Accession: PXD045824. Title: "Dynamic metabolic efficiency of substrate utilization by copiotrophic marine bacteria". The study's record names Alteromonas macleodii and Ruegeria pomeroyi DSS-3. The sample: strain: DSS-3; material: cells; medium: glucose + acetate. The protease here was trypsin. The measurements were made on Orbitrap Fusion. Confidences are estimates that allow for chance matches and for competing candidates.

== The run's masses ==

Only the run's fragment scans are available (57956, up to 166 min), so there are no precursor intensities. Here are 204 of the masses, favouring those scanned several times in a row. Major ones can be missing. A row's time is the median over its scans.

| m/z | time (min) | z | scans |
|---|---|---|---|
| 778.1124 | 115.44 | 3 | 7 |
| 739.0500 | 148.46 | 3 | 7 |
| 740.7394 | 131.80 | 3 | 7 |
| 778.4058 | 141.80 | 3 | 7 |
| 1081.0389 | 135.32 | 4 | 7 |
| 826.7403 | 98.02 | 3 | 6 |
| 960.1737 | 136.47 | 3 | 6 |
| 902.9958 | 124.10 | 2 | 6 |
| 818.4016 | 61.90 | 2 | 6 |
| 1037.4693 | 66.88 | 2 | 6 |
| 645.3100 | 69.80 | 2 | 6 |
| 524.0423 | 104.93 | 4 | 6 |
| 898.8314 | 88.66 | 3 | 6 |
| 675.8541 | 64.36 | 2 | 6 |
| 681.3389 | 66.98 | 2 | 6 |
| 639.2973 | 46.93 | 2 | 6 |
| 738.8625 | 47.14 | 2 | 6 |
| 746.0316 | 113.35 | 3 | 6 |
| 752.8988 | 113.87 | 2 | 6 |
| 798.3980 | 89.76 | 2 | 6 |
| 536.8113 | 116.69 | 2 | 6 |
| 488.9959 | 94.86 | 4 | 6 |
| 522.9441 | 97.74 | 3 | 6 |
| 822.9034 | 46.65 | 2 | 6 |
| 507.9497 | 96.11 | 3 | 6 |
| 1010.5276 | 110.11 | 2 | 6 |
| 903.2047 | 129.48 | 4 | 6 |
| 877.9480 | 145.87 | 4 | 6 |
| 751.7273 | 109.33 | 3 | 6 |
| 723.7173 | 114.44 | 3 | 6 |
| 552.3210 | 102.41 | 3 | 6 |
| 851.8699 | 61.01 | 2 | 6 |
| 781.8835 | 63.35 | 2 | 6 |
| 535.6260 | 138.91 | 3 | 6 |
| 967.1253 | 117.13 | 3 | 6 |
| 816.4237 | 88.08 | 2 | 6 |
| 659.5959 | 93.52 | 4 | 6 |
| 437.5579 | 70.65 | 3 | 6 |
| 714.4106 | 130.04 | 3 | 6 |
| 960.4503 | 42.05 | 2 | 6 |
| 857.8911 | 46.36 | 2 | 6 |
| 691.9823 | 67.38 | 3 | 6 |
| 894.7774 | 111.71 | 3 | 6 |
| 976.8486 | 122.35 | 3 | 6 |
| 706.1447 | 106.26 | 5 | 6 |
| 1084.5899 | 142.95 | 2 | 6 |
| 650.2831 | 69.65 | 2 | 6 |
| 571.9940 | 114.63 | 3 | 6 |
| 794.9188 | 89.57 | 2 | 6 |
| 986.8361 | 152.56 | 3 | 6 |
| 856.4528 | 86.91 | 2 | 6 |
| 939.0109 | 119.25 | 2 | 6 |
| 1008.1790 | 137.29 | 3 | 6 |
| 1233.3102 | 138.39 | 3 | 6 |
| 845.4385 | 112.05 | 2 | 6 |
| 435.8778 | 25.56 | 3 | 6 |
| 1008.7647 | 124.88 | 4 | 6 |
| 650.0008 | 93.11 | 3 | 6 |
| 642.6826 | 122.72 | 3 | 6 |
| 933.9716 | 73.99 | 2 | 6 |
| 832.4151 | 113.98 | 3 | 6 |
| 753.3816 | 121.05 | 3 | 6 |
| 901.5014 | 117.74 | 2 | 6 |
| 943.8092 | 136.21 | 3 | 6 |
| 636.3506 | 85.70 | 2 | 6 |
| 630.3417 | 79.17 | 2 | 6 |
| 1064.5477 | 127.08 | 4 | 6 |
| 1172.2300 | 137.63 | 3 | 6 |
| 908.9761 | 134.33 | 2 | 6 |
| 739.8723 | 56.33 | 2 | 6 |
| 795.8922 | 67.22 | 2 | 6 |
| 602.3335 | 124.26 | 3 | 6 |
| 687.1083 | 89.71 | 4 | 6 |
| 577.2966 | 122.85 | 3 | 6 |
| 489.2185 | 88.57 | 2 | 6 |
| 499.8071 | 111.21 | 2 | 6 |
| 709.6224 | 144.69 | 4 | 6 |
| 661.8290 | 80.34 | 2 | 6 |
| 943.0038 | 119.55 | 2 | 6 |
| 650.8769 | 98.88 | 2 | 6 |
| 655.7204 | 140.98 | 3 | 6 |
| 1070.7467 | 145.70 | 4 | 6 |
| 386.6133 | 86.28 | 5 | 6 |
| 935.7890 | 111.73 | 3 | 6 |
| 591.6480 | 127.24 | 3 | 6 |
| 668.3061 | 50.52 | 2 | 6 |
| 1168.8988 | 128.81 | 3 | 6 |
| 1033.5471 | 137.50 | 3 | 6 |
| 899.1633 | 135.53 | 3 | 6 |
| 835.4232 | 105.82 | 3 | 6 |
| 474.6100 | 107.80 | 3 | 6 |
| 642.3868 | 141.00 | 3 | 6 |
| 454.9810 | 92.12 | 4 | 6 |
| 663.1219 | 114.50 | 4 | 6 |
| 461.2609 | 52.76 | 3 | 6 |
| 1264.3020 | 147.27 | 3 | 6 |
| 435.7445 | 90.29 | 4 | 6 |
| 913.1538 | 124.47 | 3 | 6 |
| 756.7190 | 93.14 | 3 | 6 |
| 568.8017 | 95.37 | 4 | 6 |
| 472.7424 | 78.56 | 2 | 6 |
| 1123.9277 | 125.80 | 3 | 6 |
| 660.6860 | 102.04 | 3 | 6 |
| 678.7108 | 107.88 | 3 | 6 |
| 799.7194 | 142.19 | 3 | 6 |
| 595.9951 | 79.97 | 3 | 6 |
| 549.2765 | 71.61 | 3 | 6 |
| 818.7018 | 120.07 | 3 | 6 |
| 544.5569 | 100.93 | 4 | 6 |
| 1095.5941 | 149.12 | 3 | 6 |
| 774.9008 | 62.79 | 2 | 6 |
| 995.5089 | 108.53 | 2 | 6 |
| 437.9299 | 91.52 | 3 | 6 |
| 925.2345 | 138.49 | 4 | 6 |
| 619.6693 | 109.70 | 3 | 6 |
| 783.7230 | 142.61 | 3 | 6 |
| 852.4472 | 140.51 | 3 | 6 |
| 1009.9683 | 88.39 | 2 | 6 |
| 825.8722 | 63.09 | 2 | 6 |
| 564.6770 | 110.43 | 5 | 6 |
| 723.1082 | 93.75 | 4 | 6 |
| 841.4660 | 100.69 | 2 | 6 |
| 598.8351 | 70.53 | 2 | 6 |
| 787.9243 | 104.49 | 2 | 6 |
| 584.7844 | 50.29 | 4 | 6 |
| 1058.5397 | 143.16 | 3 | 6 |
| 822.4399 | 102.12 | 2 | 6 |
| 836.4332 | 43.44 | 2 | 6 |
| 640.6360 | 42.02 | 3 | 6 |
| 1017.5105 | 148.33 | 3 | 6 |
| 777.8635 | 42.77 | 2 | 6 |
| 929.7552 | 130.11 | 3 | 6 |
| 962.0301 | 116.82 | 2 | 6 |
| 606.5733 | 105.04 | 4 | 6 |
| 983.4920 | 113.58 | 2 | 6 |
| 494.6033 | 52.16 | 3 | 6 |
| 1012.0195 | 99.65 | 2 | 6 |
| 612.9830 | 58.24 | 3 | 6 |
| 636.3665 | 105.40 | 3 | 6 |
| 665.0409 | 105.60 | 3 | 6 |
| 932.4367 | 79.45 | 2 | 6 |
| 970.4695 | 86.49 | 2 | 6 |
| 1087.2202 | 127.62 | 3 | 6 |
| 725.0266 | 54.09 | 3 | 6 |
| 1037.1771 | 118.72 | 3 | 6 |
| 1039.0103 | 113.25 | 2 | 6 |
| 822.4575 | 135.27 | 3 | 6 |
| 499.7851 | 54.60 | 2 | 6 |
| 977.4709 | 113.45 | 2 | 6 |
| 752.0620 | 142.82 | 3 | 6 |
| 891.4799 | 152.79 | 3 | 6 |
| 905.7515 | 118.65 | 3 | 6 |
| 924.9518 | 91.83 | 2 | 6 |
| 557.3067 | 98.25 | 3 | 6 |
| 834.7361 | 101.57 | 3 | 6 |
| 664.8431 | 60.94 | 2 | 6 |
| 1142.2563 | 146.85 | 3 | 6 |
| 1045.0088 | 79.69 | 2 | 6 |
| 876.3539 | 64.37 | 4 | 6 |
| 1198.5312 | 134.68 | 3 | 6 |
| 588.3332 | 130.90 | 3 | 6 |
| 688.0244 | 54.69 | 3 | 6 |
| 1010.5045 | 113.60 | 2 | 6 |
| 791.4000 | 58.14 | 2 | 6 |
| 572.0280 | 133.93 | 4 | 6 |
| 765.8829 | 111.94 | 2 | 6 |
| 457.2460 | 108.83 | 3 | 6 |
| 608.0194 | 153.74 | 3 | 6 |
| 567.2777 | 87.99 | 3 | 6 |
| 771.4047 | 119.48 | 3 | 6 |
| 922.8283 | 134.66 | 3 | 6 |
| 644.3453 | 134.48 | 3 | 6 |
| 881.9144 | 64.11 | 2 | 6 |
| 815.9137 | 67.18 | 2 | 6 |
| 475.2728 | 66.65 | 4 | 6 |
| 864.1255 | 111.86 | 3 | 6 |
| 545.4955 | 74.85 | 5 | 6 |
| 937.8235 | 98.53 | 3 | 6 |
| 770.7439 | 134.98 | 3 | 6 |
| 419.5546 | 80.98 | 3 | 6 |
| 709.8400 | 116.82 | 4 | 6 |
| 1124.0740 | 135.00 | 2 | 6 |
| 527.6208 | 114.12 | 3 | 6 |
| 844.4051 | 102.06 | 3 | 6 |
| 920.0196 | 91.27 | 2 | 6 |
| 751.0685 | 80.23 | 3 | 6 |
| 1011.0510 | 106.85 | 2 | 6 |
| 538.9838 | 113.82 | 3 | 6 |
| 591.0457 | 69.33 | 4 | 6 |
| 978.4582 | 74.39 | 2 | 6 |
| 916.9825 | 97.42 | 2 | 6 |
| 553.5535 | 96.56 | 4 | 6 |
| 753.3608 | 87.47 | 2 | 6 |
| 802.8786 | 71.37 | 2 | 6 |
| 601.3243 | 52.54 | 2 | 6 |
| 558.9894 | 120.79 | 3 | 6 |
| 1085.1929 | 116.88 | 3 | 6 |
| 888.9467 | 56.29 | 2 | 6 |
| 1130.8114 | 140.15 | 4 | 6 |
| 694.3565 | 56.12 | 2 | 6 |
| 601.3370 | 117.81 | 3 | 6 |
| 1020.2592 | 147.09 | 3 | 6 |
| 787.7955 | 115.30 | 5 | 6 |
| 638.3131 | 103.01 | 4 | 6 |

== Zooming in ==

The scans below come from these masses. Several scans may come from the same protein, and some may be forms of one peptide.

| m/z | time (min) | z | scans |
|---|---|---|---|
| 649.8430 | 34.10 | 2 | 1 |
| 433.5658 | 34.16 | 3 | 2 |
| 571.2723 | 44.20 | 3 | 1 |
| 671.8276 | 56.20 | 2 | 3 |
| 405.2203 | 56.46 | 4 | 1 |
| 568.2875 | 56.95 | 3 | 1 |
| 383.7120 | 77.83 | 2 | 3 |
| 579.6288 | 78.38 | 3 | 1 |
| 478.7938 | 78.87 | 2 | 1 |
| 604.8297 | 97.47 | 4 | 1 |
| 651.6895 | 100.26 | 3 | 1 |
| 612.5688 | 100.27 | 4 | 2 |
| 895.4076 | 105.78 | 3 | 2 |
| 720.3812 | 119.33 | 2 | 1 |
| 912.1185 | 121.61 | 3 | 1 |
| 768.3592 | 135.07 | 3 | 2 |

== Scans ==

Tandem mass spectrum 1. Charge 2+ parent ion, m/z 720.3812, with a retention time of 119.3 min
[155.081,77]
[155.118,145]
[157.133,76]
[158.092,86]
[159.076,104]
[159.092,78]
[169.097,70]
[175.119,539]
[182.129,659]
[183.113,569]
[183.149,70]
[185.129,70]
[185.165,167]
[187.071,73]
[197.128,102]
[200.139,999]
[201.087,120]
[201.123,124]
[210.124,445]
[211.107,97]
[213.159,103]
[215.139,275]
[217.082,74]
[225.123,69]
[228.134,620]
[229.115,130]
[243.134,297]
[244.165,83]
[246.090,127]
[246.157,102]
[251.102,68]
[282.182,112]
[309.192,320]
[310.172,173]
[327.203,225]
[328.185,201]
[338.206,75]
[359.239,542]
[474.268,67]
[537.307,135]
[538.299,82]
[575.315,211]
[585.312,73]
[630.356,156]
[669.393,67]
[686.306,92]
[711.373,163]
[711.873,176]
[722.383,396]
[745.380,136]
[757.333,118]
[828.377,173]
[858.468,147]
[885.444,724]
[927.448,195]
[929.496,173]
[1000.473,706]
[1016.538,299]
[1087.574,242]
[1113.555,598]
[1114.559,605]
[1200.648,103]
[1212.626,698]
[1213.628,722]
Peptide matches:
- QVVLDYFTDLAR [99%]
Peak annotations: 175.119 (y1) | 246.157 (y2) | 359.239 (y3) | 474.268 (y4) | 575.315 (y5) | 722.383 (y6) | 885.444 (y7) | 1000.473 (y8) | 1113.555 (y9) | 1212.626 (y10) | 228.134 (b2) | 327.203 (b3) | 158.092 (y1-NH3) | 210.124 (b2-H2O) | 211.107 (b2-NH3) | 309.192 (b3-H2O) | 310.172 (b3-NH3) | 537.307 (b5-H2O) | 200.139 (a2) | 711.373 (precursor-H2O++) | 711.873 (precursor-NH3++) | 157.133 (internal LA-CO) | 185.129 (internal LA) | 185.165 (internal VL-CO) | 213.159 (internal VL) | 217.082 (internal TD) | 328.185 (internal VLD) | 1114.559 (y9 M+1) | 1213.628 (y10 M+1)

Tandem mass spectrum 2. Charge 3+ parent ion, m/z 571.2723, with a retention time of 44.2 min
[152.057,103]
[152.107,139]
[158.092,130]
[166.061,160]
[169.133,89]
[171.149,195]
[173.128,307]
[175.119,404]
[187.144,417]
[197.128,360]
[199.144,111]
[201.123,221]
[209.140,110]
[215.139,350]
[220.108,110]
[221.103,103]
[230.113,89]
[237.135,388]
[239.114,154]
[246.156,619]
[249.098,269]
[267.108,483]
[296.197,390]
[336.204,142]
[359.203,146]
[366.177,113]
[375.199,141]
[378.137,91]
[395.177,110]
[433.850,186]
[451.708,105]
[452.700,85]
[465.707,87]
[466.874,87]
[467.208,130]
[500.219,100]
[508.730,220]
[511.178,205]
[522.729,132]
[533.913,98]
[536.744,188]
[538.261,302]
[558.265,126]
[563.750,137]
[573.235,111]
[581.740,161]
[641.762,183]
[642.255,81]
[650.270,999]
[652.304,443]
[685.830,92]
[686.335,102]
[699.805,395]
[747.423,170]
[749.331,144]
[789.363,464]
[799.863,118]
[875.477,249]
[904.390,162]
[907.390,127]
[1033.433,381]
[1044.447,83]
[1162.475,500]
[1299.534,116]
Peptide matches:
- LTVVHEEDHNYEAR [99%]
Peak annotations: 175.119 (y1) | 246.156 (y2) | 375.199 (y3) | 538.261 (y4) | 652.304 (y5) | 789.363 (y6) | 904.390 (y7) | 452.700 (y7++) | 1033.433 (y8) | 1162.475 (y9) | 581.740 (y9++) | 1299.534 (y10) | 650.270 (y10++) | 699.805 (y11++) | 466.874 (y11+++) | 749.331 (y12++) | 799.863 (y13++) | 215.139 (b2) | 158.092 (y1-NH3) | 641.762 (y10-NH3++) | 197.128 (b2-H2O) | 296.197 (b3-H2O) | 187.144 (a2) | 171.149 (internal VV-CO) | 173.128 (internal TV-CO) | 199.144 (internal VV) | 201.123 (internal TV) | 209.140 (internal VH-CO) | 237.135 (internal VH) | 239.114 (internal HE-CO) | 249.098 (internal HE-H2O) | 267.108 (internal HE) | 336.204 (internal VVH) | 366.177 (internal VHE) | 511.178 (internal HEED) | 467.208 (y11+++ M+1)

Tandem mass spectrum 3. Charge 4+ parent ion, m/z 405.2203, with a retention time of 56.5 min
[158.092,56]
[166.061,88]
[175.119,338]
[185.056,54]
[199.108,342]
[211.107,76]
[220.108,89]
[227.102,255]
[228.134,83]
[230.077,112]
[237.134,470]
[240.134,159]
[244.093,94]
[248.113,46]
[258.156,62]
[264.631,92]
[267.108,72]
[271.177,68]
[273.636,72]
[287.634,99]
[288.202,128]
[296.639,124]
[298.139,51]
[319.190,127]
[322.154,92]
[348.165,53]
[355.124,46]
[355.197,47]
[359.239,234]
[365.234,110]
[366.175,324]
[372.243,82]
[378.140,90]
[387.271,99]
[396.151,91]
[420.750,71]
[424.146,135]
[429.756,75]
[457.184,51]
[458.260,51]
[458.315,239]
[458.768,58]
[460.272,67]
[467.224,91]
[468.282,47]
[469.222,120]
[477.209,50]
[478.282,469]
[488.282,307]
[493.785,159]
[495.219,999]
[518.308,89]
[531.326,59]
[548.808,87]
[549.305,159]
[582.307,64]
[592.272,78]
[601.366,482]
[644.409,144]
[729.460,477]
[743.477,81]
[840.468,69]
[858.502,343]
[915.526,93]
Peptide matches:
- VHEEPAPEKLEALR [99%]
Peak annotations: 175.119 (y1) | 288.202 (y2) | 359.239 (y3) | 488.282 (y4) | 601.366 (y5) | 729.460 (y6) | 365.234 (y6++) | 858.502 (y7) | 429.756 (y7++) | 478.282 (y8++) | 319.190 (y8+++) | 237.134 (b2) | 366.175 (b3) | 495.219 (b4) | 248.113 (b4++) | 592.272 (b5) | 296.639 (b5++) | 158.092 (y1-NH3) | 271.177 (y2-NH3) | 420.750 (y7-H2O++) | 348.165 (b3-H2O) | 477.209 (b4-H2O) | 287.634 (b5-H2O++) | 467.224 (a4) | 199.108 (internal EP-CO) | 227.102 (internal EP) | 267.108 (internal HE) | 298.139 (internal EPA) | 355.197 (internal PEK) | 378.140 (internal HEE-H2O) | 396.151 (internal HEE) | 468.282 (internal PEKL)
Further peaks fit a co-eluting peptide: VQAGDVLRVEK [z=3] - 228.134 (b2) | 531.326 (y4) | 644.409 (y5) | 743.477 (y6) | 915.526 (y8)

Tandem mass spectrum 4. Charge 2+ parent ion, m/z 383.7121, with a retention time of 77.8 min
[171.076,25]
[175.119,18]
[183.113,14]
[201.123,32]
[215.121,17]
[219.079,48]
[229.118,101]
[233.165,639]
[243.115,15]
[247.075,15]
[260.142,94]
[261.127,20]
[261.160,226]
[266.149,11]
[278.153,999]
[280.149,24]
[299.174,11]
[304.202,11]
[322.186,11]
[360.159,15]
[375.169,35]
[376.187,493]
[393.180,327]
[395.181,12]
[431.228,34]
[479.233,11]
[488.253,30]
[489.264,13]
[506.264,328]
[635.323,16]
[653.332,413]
Peptide matches:
- IGTNPHK [30%]
Peak annotations: 653.332 (y6) | 635.323 (y6-H2O)

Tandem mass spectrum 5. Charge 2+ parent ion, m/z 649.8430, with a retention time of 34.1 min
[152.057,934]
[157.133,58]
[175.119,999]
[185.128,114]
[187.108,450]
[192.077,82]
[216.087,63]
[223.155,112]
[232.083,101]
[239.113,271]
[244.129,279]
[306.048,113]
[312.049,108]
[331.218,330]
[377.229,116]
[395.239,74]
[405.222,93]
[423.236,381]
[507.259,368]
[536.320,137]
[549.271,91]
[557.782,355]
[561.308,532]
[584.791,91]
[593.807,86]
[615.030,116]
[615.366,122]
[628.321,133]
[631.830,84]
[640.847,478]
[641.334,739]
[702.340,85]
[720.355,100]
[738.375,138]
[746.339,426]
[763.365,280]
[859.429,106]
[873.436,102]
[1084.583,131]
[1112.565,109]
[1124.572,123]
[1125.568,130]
Peptide matches:
- IATHISDTERR [99%]
Peak annotations: 175.119 (y1) | 331.218 (y2) | 561.308 (y4) | 763.365 (y6) | 507.259 (y8++) | 557.782 (y9++) | 185.128 (b2) | 423.236 (b4) | 536.320 (b5) | 738.375 (b7) | 1124.572 (b10) | 746.339 (y6-NH3) | 859.429 (y7-NH3) | 549.271 (y9-NH3++) | 584.791 (y10-NH3++) | 405.222 (b4-H2O) | 720.355 (b7-H2O) | 157.133 (a2) | 395.239 (a4) | 640.847 (precursor-H2O++) | 641.334 (precursor-NH3++) | 239.113 (internal TH) | 1125.568 (b10 M+1)

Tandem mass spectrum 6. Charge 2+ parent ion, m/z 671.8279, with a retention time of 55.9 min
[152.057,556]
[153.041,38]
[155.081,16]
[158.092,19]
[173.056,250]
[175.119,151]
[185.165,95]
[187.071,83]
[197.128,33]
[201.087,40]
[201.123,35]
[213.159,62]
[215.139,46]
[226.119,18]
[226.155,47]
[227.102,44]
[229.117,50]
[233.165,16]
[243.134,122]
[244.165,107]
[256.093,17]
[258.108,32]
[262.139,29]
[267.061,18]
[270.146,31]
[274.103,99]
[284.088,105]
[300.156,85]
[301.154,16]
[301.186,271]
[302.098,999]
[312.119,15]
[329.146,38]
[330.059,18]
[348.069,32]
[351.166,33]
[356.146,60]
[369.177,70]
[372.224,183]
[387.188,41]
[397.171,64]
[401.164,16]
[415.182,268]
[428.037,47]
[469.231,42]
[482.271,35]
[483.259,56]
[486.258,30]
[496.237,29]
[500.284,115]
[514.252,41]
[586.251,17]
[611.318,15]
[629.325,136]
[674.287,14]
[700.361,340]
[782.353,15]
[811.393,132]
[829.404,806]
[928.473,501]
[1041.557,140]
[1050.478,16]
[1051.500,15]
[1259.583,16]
Peptide matches:
- DGELVEAEQAGPK [99%]
Peak annotations: 244.165 (y2) | 301.186 (y3) | 372.224 (y4) | 500.284 (y5) | 629.325 (y6) | 700.361 (y7) | 829.404 (y8) | 928.473 (y9) | 1041.557 (y10) | 173.056 (b2) | 302.098 (b3) | 415.182 (b4) | 514.252 (b5) | 226.155 (y2-H2O) | 483.259 (y5-NH3) | 611.318 (y6-H2O) | 811.393 (y8-H2O) | 284.088 (b3-H2O) | 397.171 (b4-H2O) | 496.237 (b5-H2O) | 274.103 (a3) | 387.188 (a4) | 486.258 (a5) | 155.081 (internal GP) | 185.165 (internal LV-CO) | 187.071 (internal GE) | 201.087 (internal EA) | 201.123 (internal VE-CO) | 213.159 (internal LV) | 215.139 (internal EL-CO) | 226.119 (internal AGP) | 229.117 (internal VE) | 243.134 (internal EL) | 258.108 (internal EQ) | 300.156 (internal GEL) | 329.146 (internal AEQ)

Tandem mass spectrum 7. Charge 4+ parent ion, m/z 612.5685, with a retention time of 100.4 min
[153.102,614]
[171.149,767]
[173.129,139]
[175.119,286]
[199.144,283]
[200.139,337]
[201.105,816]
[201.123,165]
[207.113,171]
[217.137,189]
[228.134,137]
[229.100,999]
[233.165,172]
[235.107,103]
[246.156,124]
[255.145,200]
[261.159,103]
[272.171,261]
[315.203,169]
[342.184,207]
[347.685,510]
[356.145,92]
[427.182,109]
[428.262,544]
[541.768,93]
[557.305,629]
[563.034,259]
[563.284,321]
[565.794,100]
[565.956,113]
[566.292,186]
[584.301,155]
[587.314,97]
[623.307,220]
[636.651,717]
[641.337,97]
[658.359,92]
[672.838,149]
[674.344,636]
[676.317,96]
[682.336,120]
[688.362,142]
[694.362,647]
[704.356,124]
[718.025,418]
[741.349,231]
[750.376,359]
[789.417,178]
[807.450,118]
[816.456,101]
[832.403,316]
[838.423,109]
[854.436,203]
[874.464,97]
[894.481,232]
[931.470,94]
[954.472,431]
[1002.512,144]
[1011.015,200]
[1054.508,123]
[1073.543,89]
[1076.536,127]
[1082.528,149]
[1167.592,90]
Peptide matches:
- VVPMLPDRLSGDLC[Carbamidomethyl]SLHEGVPR [99%]
Peak annotations: 175.119 (y1) | 272.171 (y2) | 428.262 (y4) | 557.305 (y5) | 694.362 (y6) | 347.685 (y6++) | 807.450 (y7) | 894.481 (y8) | 1054.508 (y9) | 1167.592 (y10) | 584.301 (y10++) | 565.956 (y15+++) | 954.472 (y17++) | 636.651 (y17+++) | 1011.015 (y18++) | 674.344 (y18+++) | 1076.536 (y19++) | 718.025 (y19+++) | 750.376 (y20+++) | 563.034 (y20++++) | 199.144 (b2) | 255.145 (y2-NH3) | 171.149 (a2) | 173.129 (internal LS-CO) | 201.105 (internal PM-CO) | 201.123 (internal LS) | 229.100 (internal PM) | 342.184 (internal PML) | 563.284 (y20++++ M+1) | 566.292 (y15+++ M+1)

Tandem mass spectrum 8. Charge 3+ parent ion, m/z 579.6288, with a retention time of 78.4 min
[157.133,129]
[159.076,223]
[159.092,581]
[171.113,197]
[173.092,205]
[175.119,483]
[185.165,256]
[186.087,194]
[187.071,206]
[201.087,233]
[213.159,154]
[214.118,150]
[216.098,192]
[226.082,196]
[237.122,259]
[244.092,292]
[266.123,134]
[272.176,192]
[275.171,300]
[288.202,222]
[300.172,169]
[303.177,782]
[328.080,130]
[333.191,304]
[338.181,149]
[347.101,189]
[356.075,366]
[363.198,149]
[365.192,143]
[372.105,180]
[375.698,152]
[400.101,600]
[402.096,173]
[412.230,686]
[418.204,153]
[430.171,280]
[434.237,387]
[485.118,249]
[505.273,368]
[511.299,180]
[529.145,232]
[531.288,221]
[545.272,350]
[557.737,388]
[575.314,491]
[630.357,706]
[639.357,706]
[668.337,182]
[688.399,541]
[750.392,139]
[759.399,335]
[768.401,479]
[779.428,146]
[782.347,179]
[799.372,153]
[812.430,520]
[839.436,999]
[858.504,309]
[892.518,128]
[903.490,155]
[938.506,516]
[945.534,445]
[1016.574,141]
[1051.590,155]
Peptide matches:
- AGQNEWLVAEGAVHGAK [99%]
Peak annotations: 275.171 (y3) | 412.230 (y4) | 511.299 (y5) | 639.357 (y7) | 768.401 (y8) | 839.436 (y9) | 938.506 (y10) | 1051.590 (y11) | 799.372 (b7) | 750.392 (y8-H2O) | 375.698 (y8-H2O++) | 782.347 (b7-NH3) | 266.123 (internal HGA) | 365.192 (internal GAVH) | 430.171 (internal NEW) | 159.092 (immonium W)

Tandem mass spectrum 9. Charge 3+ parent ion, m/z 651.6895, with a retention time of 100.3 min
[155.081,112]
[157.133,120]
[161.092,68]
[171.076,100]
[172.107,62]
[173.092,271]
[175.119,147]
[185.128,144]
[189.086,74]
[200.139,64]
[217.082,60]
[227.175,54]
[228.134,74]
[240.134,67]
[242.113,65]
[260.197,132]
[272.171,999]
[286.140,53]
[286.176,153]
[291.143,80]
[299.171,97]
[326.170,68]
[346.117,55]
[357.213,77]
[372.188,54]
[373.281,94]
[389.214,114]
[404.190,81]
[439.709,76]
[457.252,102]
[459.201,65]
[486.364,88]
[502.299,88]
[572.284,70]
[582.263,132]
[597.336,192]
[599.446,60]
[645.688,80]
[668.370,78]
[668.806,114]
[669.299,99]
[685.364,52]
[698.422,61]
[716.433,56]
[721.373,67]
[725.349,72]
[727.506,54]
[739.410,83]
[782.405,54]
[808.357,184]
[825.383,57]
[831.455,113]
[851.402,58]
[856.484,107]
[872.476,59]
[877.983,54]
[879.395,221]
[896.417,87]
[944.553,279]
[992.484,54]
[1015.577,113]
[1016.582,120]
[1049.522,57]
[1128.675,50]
Peptide matches:
- QAGARDPEALGC[Carbamidomethyl]QILLLK [90%]
Peak annotations: 260.197 (y2) | 373.281 (y3) | 486.364 (y4) | 599.446 (y5) | 727.506 (y6) | 944.553 (y8) | 1128.675 (y10) | 825.383 (b8) | 896.417 (b9) | 582.263 (b6-NH3) | 291.143 (b6-H2O++) | 808.357 (b8-NH3) | 404.190 (b8-H2O++) | 879.395 (b9-NH3) | 439.709 (b9-H2O++) | 992.484 (b10-NH3) | 668.806 (b13-H2O++) | 669.299 (b13-NH3++) | 725.349 (b14-H2O++) | 172.107 (a2) | 645.688 (precursor-H2O+++) | 346.117 (internal GC[Carbamidomethyl]Q) | 459.201 (internal LGC[Carbamidomethyl]Q)
Further peaks fit a co-eluting peptide: TAIALDTILNQK [z=2] - 173.092 (b2) | 286.176 (b3) | 357.213 (b4) | 389.214 (y3) | 502.299 (y4) | 716.433 (y6) | 831.455 (y7) | 1015.577 (y9)

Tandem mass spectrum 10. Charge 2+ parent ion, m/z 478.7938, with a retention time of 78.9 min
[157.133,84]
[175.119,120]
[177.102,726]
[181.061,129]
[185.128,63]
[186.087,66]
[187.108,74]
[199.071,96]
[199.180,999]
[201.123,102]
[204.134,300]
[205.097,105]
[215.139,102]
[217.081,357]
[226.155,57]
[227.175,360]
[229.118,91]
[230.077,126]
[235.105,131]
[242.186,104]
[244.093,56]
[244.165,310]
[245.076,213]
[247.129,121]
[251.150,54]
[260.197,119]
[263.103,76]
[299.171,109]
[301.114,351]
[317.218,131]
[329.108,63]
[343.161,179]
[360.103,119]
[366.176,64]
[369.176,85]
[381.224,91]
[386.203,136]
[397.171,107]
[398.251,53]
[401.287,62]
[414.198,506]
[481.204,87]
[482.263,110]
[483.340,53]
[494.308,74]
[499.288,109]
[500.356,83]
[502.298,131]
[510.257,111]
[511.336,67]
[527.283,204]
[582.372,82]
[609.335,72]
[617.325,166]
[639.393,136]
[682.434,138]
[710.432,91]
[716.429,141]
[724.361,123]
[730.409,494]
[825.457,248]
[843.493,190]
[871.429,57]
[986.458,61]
Peptide matches:
- ILLDNALKG [99%]
Peak annotations: 204.134 (y2) | 317.218 (y3) | 502.298 (y5) | 617.325 (y6) | 730.409 (y7) | 843.493 (y8) | 227.175 (b2) | 187.108 (y2-NH3) | 199.180 (a2) | 299.171 (internal NAL) | 301.114 (internal DNA) | 343.161 (internal LDN) | 414.198 (internal LDNA)

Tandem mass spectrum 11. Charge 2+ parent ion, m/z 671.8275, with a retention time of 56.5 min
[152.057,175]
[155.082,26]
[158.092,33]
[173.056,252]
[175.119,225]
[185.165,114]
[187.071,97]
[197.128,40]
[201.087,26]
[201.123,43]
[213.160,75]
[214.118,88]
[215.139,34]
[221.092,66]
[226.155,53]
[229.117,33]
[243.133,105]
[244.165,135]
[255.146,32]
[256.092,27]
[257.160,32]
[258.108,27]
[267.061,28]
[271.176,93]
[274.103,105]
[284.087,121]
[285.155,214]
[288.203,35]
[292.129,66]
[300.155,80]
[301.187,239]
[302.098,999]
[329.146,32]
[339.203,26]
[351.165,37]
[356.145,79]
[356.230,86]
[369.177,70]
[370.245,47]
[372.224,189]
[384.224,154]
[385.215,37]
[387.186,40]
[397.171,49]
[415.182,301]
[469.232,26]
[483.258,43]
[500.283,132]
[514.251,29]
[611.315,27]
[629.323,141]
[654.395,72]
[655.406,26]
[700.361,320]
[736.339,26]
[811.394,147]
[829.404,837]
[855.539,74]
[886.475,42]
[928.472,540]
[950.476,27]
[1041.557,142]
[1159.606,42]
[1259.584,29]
The same precursor as scan 6. Recurring here: that scan's y3, y4, y5, y6, y7, y8, y9 and y10.
Peptide matches:
- DGELVEAEQAGPK [99%]
Peak annotations: 244.165 (y2) | 301.187 (y3) | 372.224 (y4) | 500.283 (y5) | 629.323 (y6) | 700.361 (y7) | 829.404 (y8) | 928.472 (y9) | 1041.557 (y10) | 173.056 (b2) | 302.098 (b3) | 415.182 (b4) | 514.251 (b5) | 226.155 (y2-H2O) | 483.258 (y5-NH3) | 611.315 (y6-H2O) | 811.394 (y8-H2O) | 284.087 (b3-H2O) | 397.171 (b4-H2O) | 274.103 (a3) | 387.186 (a4) | 155.082 (internal GP) | 185.165 (internal LV-CO) | 187.071 (internal GE) | 201.087 (internal EA) | 201.123 (internal VE-CO) | 213.160 (internal LV) | 215.139 (internal EL-CO) | 229.117 (internal VE) | 243.133 (internal EL) | 258.108 (internal EQ) | 300.155 (internal GEL) | 329.146 (internal AEQ)

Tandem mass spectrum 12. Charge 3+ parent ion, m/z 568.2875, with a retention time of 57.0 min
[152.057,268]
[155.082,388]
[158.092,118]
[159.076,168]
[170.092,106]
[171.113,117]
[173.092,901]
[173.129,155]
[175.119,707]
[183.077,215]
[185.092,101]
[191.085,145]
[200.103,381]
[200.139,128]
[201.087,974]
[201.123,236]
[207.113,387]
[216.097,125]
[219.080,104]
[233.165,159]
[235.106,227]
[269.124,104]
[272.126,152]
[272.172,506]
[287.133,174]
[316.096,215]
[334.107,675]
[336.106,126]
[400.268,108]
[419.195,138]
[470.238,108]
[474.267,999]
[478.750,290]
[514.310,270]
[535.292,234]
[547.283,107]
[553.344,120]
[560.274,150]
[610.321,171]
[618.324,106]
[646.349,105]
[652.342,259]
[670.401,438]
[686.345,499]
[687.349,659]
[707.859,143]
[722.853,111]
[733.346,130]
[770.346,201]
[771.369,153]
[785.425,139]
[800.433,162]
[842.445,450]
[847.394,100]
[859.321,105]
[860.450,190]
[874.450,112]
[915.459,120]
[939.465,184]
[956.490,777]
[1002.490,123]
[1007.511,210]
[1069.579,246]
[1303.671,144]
Peptide matches:
- AEAQSFINGDGVNKPR [99%]
Peak annotations: 175.119 (y1) | 272.172 (y2) | 400.268 (y3) | 514.310 (y4) | 670.401 (y6) | 785.425 (y7) | 842.445 (y8) | 956.490 (y9) | 478.750 (y9++) | 1069.579 (y10) | 535.292 (y10++) | 1303.671 (y12) | 652.342 (y12++) | 201.087 (b2) | 272.126 (b3) | 158.092 (y1-NH3) | 939.465 (y9-NH3) | 470.238 (y9-NH3++) | 707.859 (y13-NH3++) | 183.077 (b2-H2O) | 173.092 (a2) | 200.103 (internal AQ) | 207.113 (internal SF-CO) | 216.097 (internal QS) | 235.106 (internal SF) | 269.124 (internal AQS-H2O) | 287.133 (internal AQS)

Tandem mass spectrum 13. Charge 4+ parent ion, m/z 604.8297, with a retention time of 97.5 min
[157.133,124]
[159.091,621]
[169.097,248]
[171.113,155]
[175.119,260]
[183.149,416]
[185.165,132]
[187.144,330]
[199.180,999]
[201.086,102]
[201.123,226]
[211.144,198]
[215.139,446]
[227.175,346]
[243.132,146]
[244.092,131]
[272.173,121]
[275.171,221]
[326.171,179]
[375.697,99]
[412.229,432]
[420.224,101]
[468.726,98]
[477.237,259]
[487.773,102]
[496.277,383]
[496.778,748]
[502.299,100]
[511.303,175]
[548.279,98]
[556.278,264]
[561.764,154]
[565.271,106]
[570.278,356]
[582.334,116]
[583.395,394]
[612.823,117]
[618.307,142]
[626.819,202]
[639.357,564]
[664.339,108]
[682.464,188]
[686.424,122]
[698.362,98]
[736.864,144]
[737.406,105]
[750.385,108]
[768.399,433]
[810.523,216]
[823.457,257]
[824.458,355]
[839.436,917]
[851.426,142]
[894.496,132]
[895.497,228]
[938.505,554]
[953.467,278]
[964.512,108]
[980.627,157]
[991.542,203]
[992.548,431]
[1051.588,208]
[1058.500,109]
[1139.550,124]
Against scan 8, the neutral mass is about 679.43 Da heavier. Recurring here: that scan's y3, y4, y5, y7, y8, y9, y10 and y11.
Peptide matches:
- ILPIDKAGQNEWLVAEGAVHGAK [99%]
Peak annotations: 275.171 (y3) | 412.229 (y4) | 511.303 (y5) | 582.334 (y6) | 639.357 (y7) | 768.399 (y8) | 839.436 (y9) | 420.224 (y9++) | 938.505 (y10) | 1051.588 (y11) | 698.362 (y20+++) | 227.175 (b2) | 201.123 (y2-NH3) | 750.385 (y8-H2O) | 375.697 (y8-H2O++) | 199.180 (a2) | 326.171 (internal PID) | 159.091 (immonium W)

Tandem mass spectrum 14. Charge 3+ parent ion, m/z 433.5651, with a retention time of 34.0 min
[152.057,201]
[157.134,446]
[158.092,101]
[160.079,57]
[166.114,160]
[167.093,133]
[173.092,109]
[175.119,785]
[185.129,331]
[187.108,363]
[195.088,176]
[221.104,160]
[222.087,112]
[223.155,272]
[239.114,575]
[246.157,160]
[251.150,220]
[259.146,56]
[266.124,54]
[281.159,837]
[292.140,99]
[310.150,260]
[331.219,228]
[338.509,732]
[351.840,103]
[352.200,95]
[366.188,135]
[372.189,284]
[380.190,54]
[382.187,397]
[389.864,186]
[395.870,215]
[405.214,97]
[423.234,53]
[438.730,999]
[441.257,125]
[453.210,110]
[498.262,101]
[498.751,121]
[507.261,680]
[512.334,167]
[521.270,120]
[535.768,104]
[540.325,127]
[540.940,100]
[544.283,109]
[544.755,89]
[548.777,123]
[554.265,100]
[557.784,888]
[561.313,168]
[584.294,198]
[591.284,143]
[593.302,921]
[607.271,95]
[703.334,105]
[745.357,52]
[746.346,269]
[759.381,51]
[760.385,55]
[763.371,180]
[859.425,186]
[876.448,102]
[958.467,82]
Same neutral mass as scan 5, in a different charge state and at about the same time. Recurring here: that scan's b2, b4, y1, y2, y4, y6, y8++ and y9++.
Peptide matches:
- IATHISDTERR [99%]
Peak annotations: 175.119 (y1) | 331.219 (y2) | 166.114 (y2++) | 561.313 (y4) | 281.159 (y4++) | 763.371 (y6) | 382.187 (y6++) | 876.448 (y7) | 438.730 (y7++) | 507.261 (y8++) | 338.509 (y8+++) | 557.784 (y9++) | 372.189 (y9+++) | 593.302 (y10++) | 395.870 (y10+++) | 185.129 (b2) | 423.234 (b4) | 158.092 (y1-NH3) | 544.283 (y4-NH3) | 745.357 (y6-H2O) | 746.346 (y6-NH3) | 859.425 (y7-NH3) | 498.751 (y8-NH3++) | 548.777 (y9-H2O++) | 584.294 (y10-H2O++) | 157.134 (a2) | 173.092 (internal AT) | 221.104 (internal TH-H2O) | 223.155 (internal HI-CO) | 239.114 (internal TH) | 251.150 (internal HI) | 292.140 (internal ATH-H2O) | 310.150 (internal ATH) | 352.200 (internal THI) | 453.210 (internal HISD)

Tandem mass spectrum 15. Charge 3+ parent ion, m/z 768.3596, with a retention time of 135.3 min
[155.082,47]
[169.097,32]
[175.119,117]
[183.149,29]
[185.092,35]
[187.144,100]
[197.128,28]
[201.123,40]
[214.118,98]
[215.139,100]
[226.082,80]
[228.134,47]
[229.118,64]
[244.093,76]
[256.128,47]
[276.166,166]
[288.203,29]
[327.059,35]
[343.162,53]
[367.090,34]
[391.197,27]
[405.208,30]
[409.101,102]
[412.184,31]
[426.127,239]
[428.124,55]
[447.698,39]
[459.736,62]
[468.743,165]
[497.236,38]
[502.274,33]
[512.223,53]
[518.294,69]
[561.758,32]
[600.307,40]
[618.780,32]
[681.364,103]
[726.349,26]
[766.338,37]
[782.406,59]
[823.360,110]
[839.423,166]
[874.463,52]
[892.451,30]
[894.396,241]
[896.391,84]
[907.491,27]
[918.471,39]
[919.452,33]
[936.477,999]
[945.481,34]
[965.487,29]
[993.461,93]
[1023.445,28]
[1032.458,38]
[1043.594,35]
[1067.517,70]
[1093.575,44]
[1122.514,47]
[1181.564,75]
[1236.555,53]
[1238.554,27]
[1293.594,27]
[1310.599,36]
Peptide matches: unidentified

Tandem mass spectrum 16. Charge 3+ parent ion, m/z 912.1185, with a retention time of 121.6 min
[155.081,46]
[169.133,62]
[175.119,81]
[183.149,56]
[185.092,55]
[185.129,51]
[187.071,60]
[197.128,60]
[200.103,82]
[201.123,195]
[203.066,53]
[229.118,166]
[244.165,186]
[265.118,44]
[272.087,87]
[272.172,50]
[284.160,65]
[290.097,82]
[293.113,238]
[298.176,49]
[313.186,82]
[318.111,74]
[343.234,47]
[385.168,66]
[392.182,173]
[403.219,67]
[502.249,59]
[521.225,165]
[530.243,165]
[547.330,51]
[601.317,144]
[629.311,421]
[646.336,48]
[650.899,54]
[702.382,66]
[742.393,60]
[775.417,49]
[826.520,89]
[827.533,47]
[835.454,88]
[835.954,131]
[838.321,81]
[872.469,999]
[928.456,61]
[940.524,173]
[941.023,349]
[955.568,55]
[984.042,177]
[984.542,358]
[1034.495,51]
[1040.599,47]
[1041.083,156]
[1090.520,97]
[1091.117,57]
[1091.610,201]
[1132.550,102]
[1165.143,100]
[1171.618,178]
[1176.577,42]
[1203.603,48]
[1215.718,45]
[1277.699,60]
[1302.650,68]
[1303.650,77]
Peptide matches:
- LAQASPVTGGLEFEMLSIEDKDMPR [90%]
Peak annotations: 175.119 (y1) | 272.172 (y2) | 646.336 (y5) | 502.249 (y8++) | 1090.520 (y9) | 1203.603 (y10) | 1034.495 (y18++) | 1132.550 (y20++) | 185.129 (b2) | 313.186 (b3) | 629.311 (y5-NH3)
Further peaks fit a co-eluting peptide: DLYEMGEIPPMGFVPK [z=2] - 229.118 (b2) | 244.165 (y2) | 343.234 (y3) | 392.182 (b3) | 521.225 (b4) | 775.417 (y7) | 872.469 (y8) | 1171.618 (y11)

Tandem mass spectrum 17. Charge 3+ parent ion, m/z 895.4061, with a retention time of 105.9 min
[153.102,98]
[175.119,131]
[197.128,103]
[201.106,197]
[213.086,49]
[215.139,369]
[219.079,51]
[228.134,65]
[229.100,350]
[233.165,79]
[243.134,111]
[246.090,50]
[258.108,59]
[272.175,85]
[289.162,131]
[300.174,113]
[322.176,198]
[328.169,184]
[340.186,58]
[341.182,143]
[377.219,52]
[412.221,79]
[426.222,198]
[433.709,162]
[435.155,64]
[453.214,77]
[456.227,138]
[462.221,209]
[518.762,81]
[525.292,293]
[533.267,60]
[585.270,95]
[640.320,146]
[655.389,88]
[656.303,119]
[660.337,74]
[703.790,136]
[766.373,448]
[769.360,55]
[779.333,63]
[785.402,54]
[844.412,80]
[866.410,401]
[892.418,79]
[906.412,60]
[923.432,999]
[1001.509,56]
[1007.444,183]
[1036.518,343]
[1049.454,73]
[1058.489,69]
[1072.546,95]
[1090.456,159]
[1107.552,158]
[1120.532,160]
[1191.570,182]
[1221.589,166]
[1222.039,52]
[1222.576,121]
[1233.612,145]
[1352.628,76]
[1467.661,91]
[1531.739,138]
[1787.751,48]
Peptide matches:
- ELPMVQEASTMDMNALGPEDVHNR [99%]
Peak annotations: 175.119 (y1) | 289.162 (y2) | 426.222 (y3) | 525.292 (y4) | 640.320 (y5) | 769.360 (y6) | 866.410 (y7) | 433.709 (y7++) | 923.432 (y8) | 462.221 (y8++) | 1036.518 (y9) | 518.762 (y9++) | 1107.552 (y10) | 1221.589 (y11) | 1352.628 (y12) | 1467.661 (y13) | 243.134 (b2) | 340.186 (b3) | 906.412 (y8-NH3) | 1049.454 (y19-NH3++) | 322.176 (b3-H2O) | 453.214 (b4-H2O) | 215.139 (a2) | 201.106 (internal PM-CO) | 228.134 (internal VQ) | 229.100 (internal PM) | 246.090 (internal MN) | 258.108 (internal QE) | 328.169 (internal PMV) | 435.155 (internal STMD) | 456.227 (internal PMVQ) | 585.270 (internal PMVQE) | 656.303 (internal PMVQEA)

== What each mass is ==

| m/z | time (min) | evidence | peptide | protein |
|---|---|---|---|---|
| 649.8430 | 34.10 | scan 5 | IATHISDTERR | rnr |
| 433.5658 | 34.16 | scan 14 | IATHISDTERR | rnr |
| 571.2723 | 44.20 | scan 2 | LTVVHEEDHNYEAR | rnr |
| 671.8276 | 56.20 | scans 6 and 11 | DGELVEAEQAGPK | rnr |
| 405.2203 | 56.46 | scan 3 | VHEEPAPEKLEALR | rnr |
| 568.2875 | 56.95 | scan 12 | AEAQSFINGDGVNKPR | Major capsid protein, HK97 family (Q5LR69) |
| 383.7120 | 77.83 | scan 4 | IGTNPHK (only a guess) | rnr, if the peptide is right |
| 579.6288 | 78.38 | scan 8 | AGQNEWLVAEGAVHGAK | rnr |
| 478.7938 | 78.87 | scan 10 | ILLDNALKG | Transcriptional regulator, TetR family (Q5LKF8) |
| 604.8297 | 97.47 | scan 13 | ILPIDKAGQNEWLVAEGAVHGAK | rnr |
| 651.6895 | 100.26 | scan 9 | QAGARDPEALGC[Carbamidomethyl]QILLLK | Transcriptional regulator, TetR family (Q5LKF8) |
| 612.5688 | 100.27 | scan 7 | VVPMLPDRLSGDLC[Carbamidomethyl]SLHEGVPR | rnr |
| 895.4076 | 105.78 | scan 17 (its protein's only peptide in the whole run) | ELPMVQEASTMDMNALGPEDVHNR | Uncharacterized protein (A0A850LFI9) (rests on one peptide) |
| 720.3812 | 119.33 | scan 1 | QVVLDYFTDLAR | Transcriptional regulator, TetR family (Q5LKF8) |
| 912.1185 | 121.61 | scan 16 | LAQASPVTGGLEFEMLSIEDKDMPR | rnr |
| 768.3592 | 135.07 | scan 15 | unlabelled | - |

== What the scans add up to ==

- Scans 1, 9 and 10: 3 peptides of Transcriptional regulator, TetR family (SPOA0423, Q5LKF8). These scans cover residues 126-155 and 180-188 of its 188 residues.
- Scans 2, 3, 5, 6, 7, 8, 11, 13, 14 and 16: 8 peptides of Ribonuclease R (rnr, Q5LN82). These scans cover residues 120-133, 158-193, 322-343, 477-490, 596-606 and 694-718 of its 752 residues. Scan 4 may belong here too.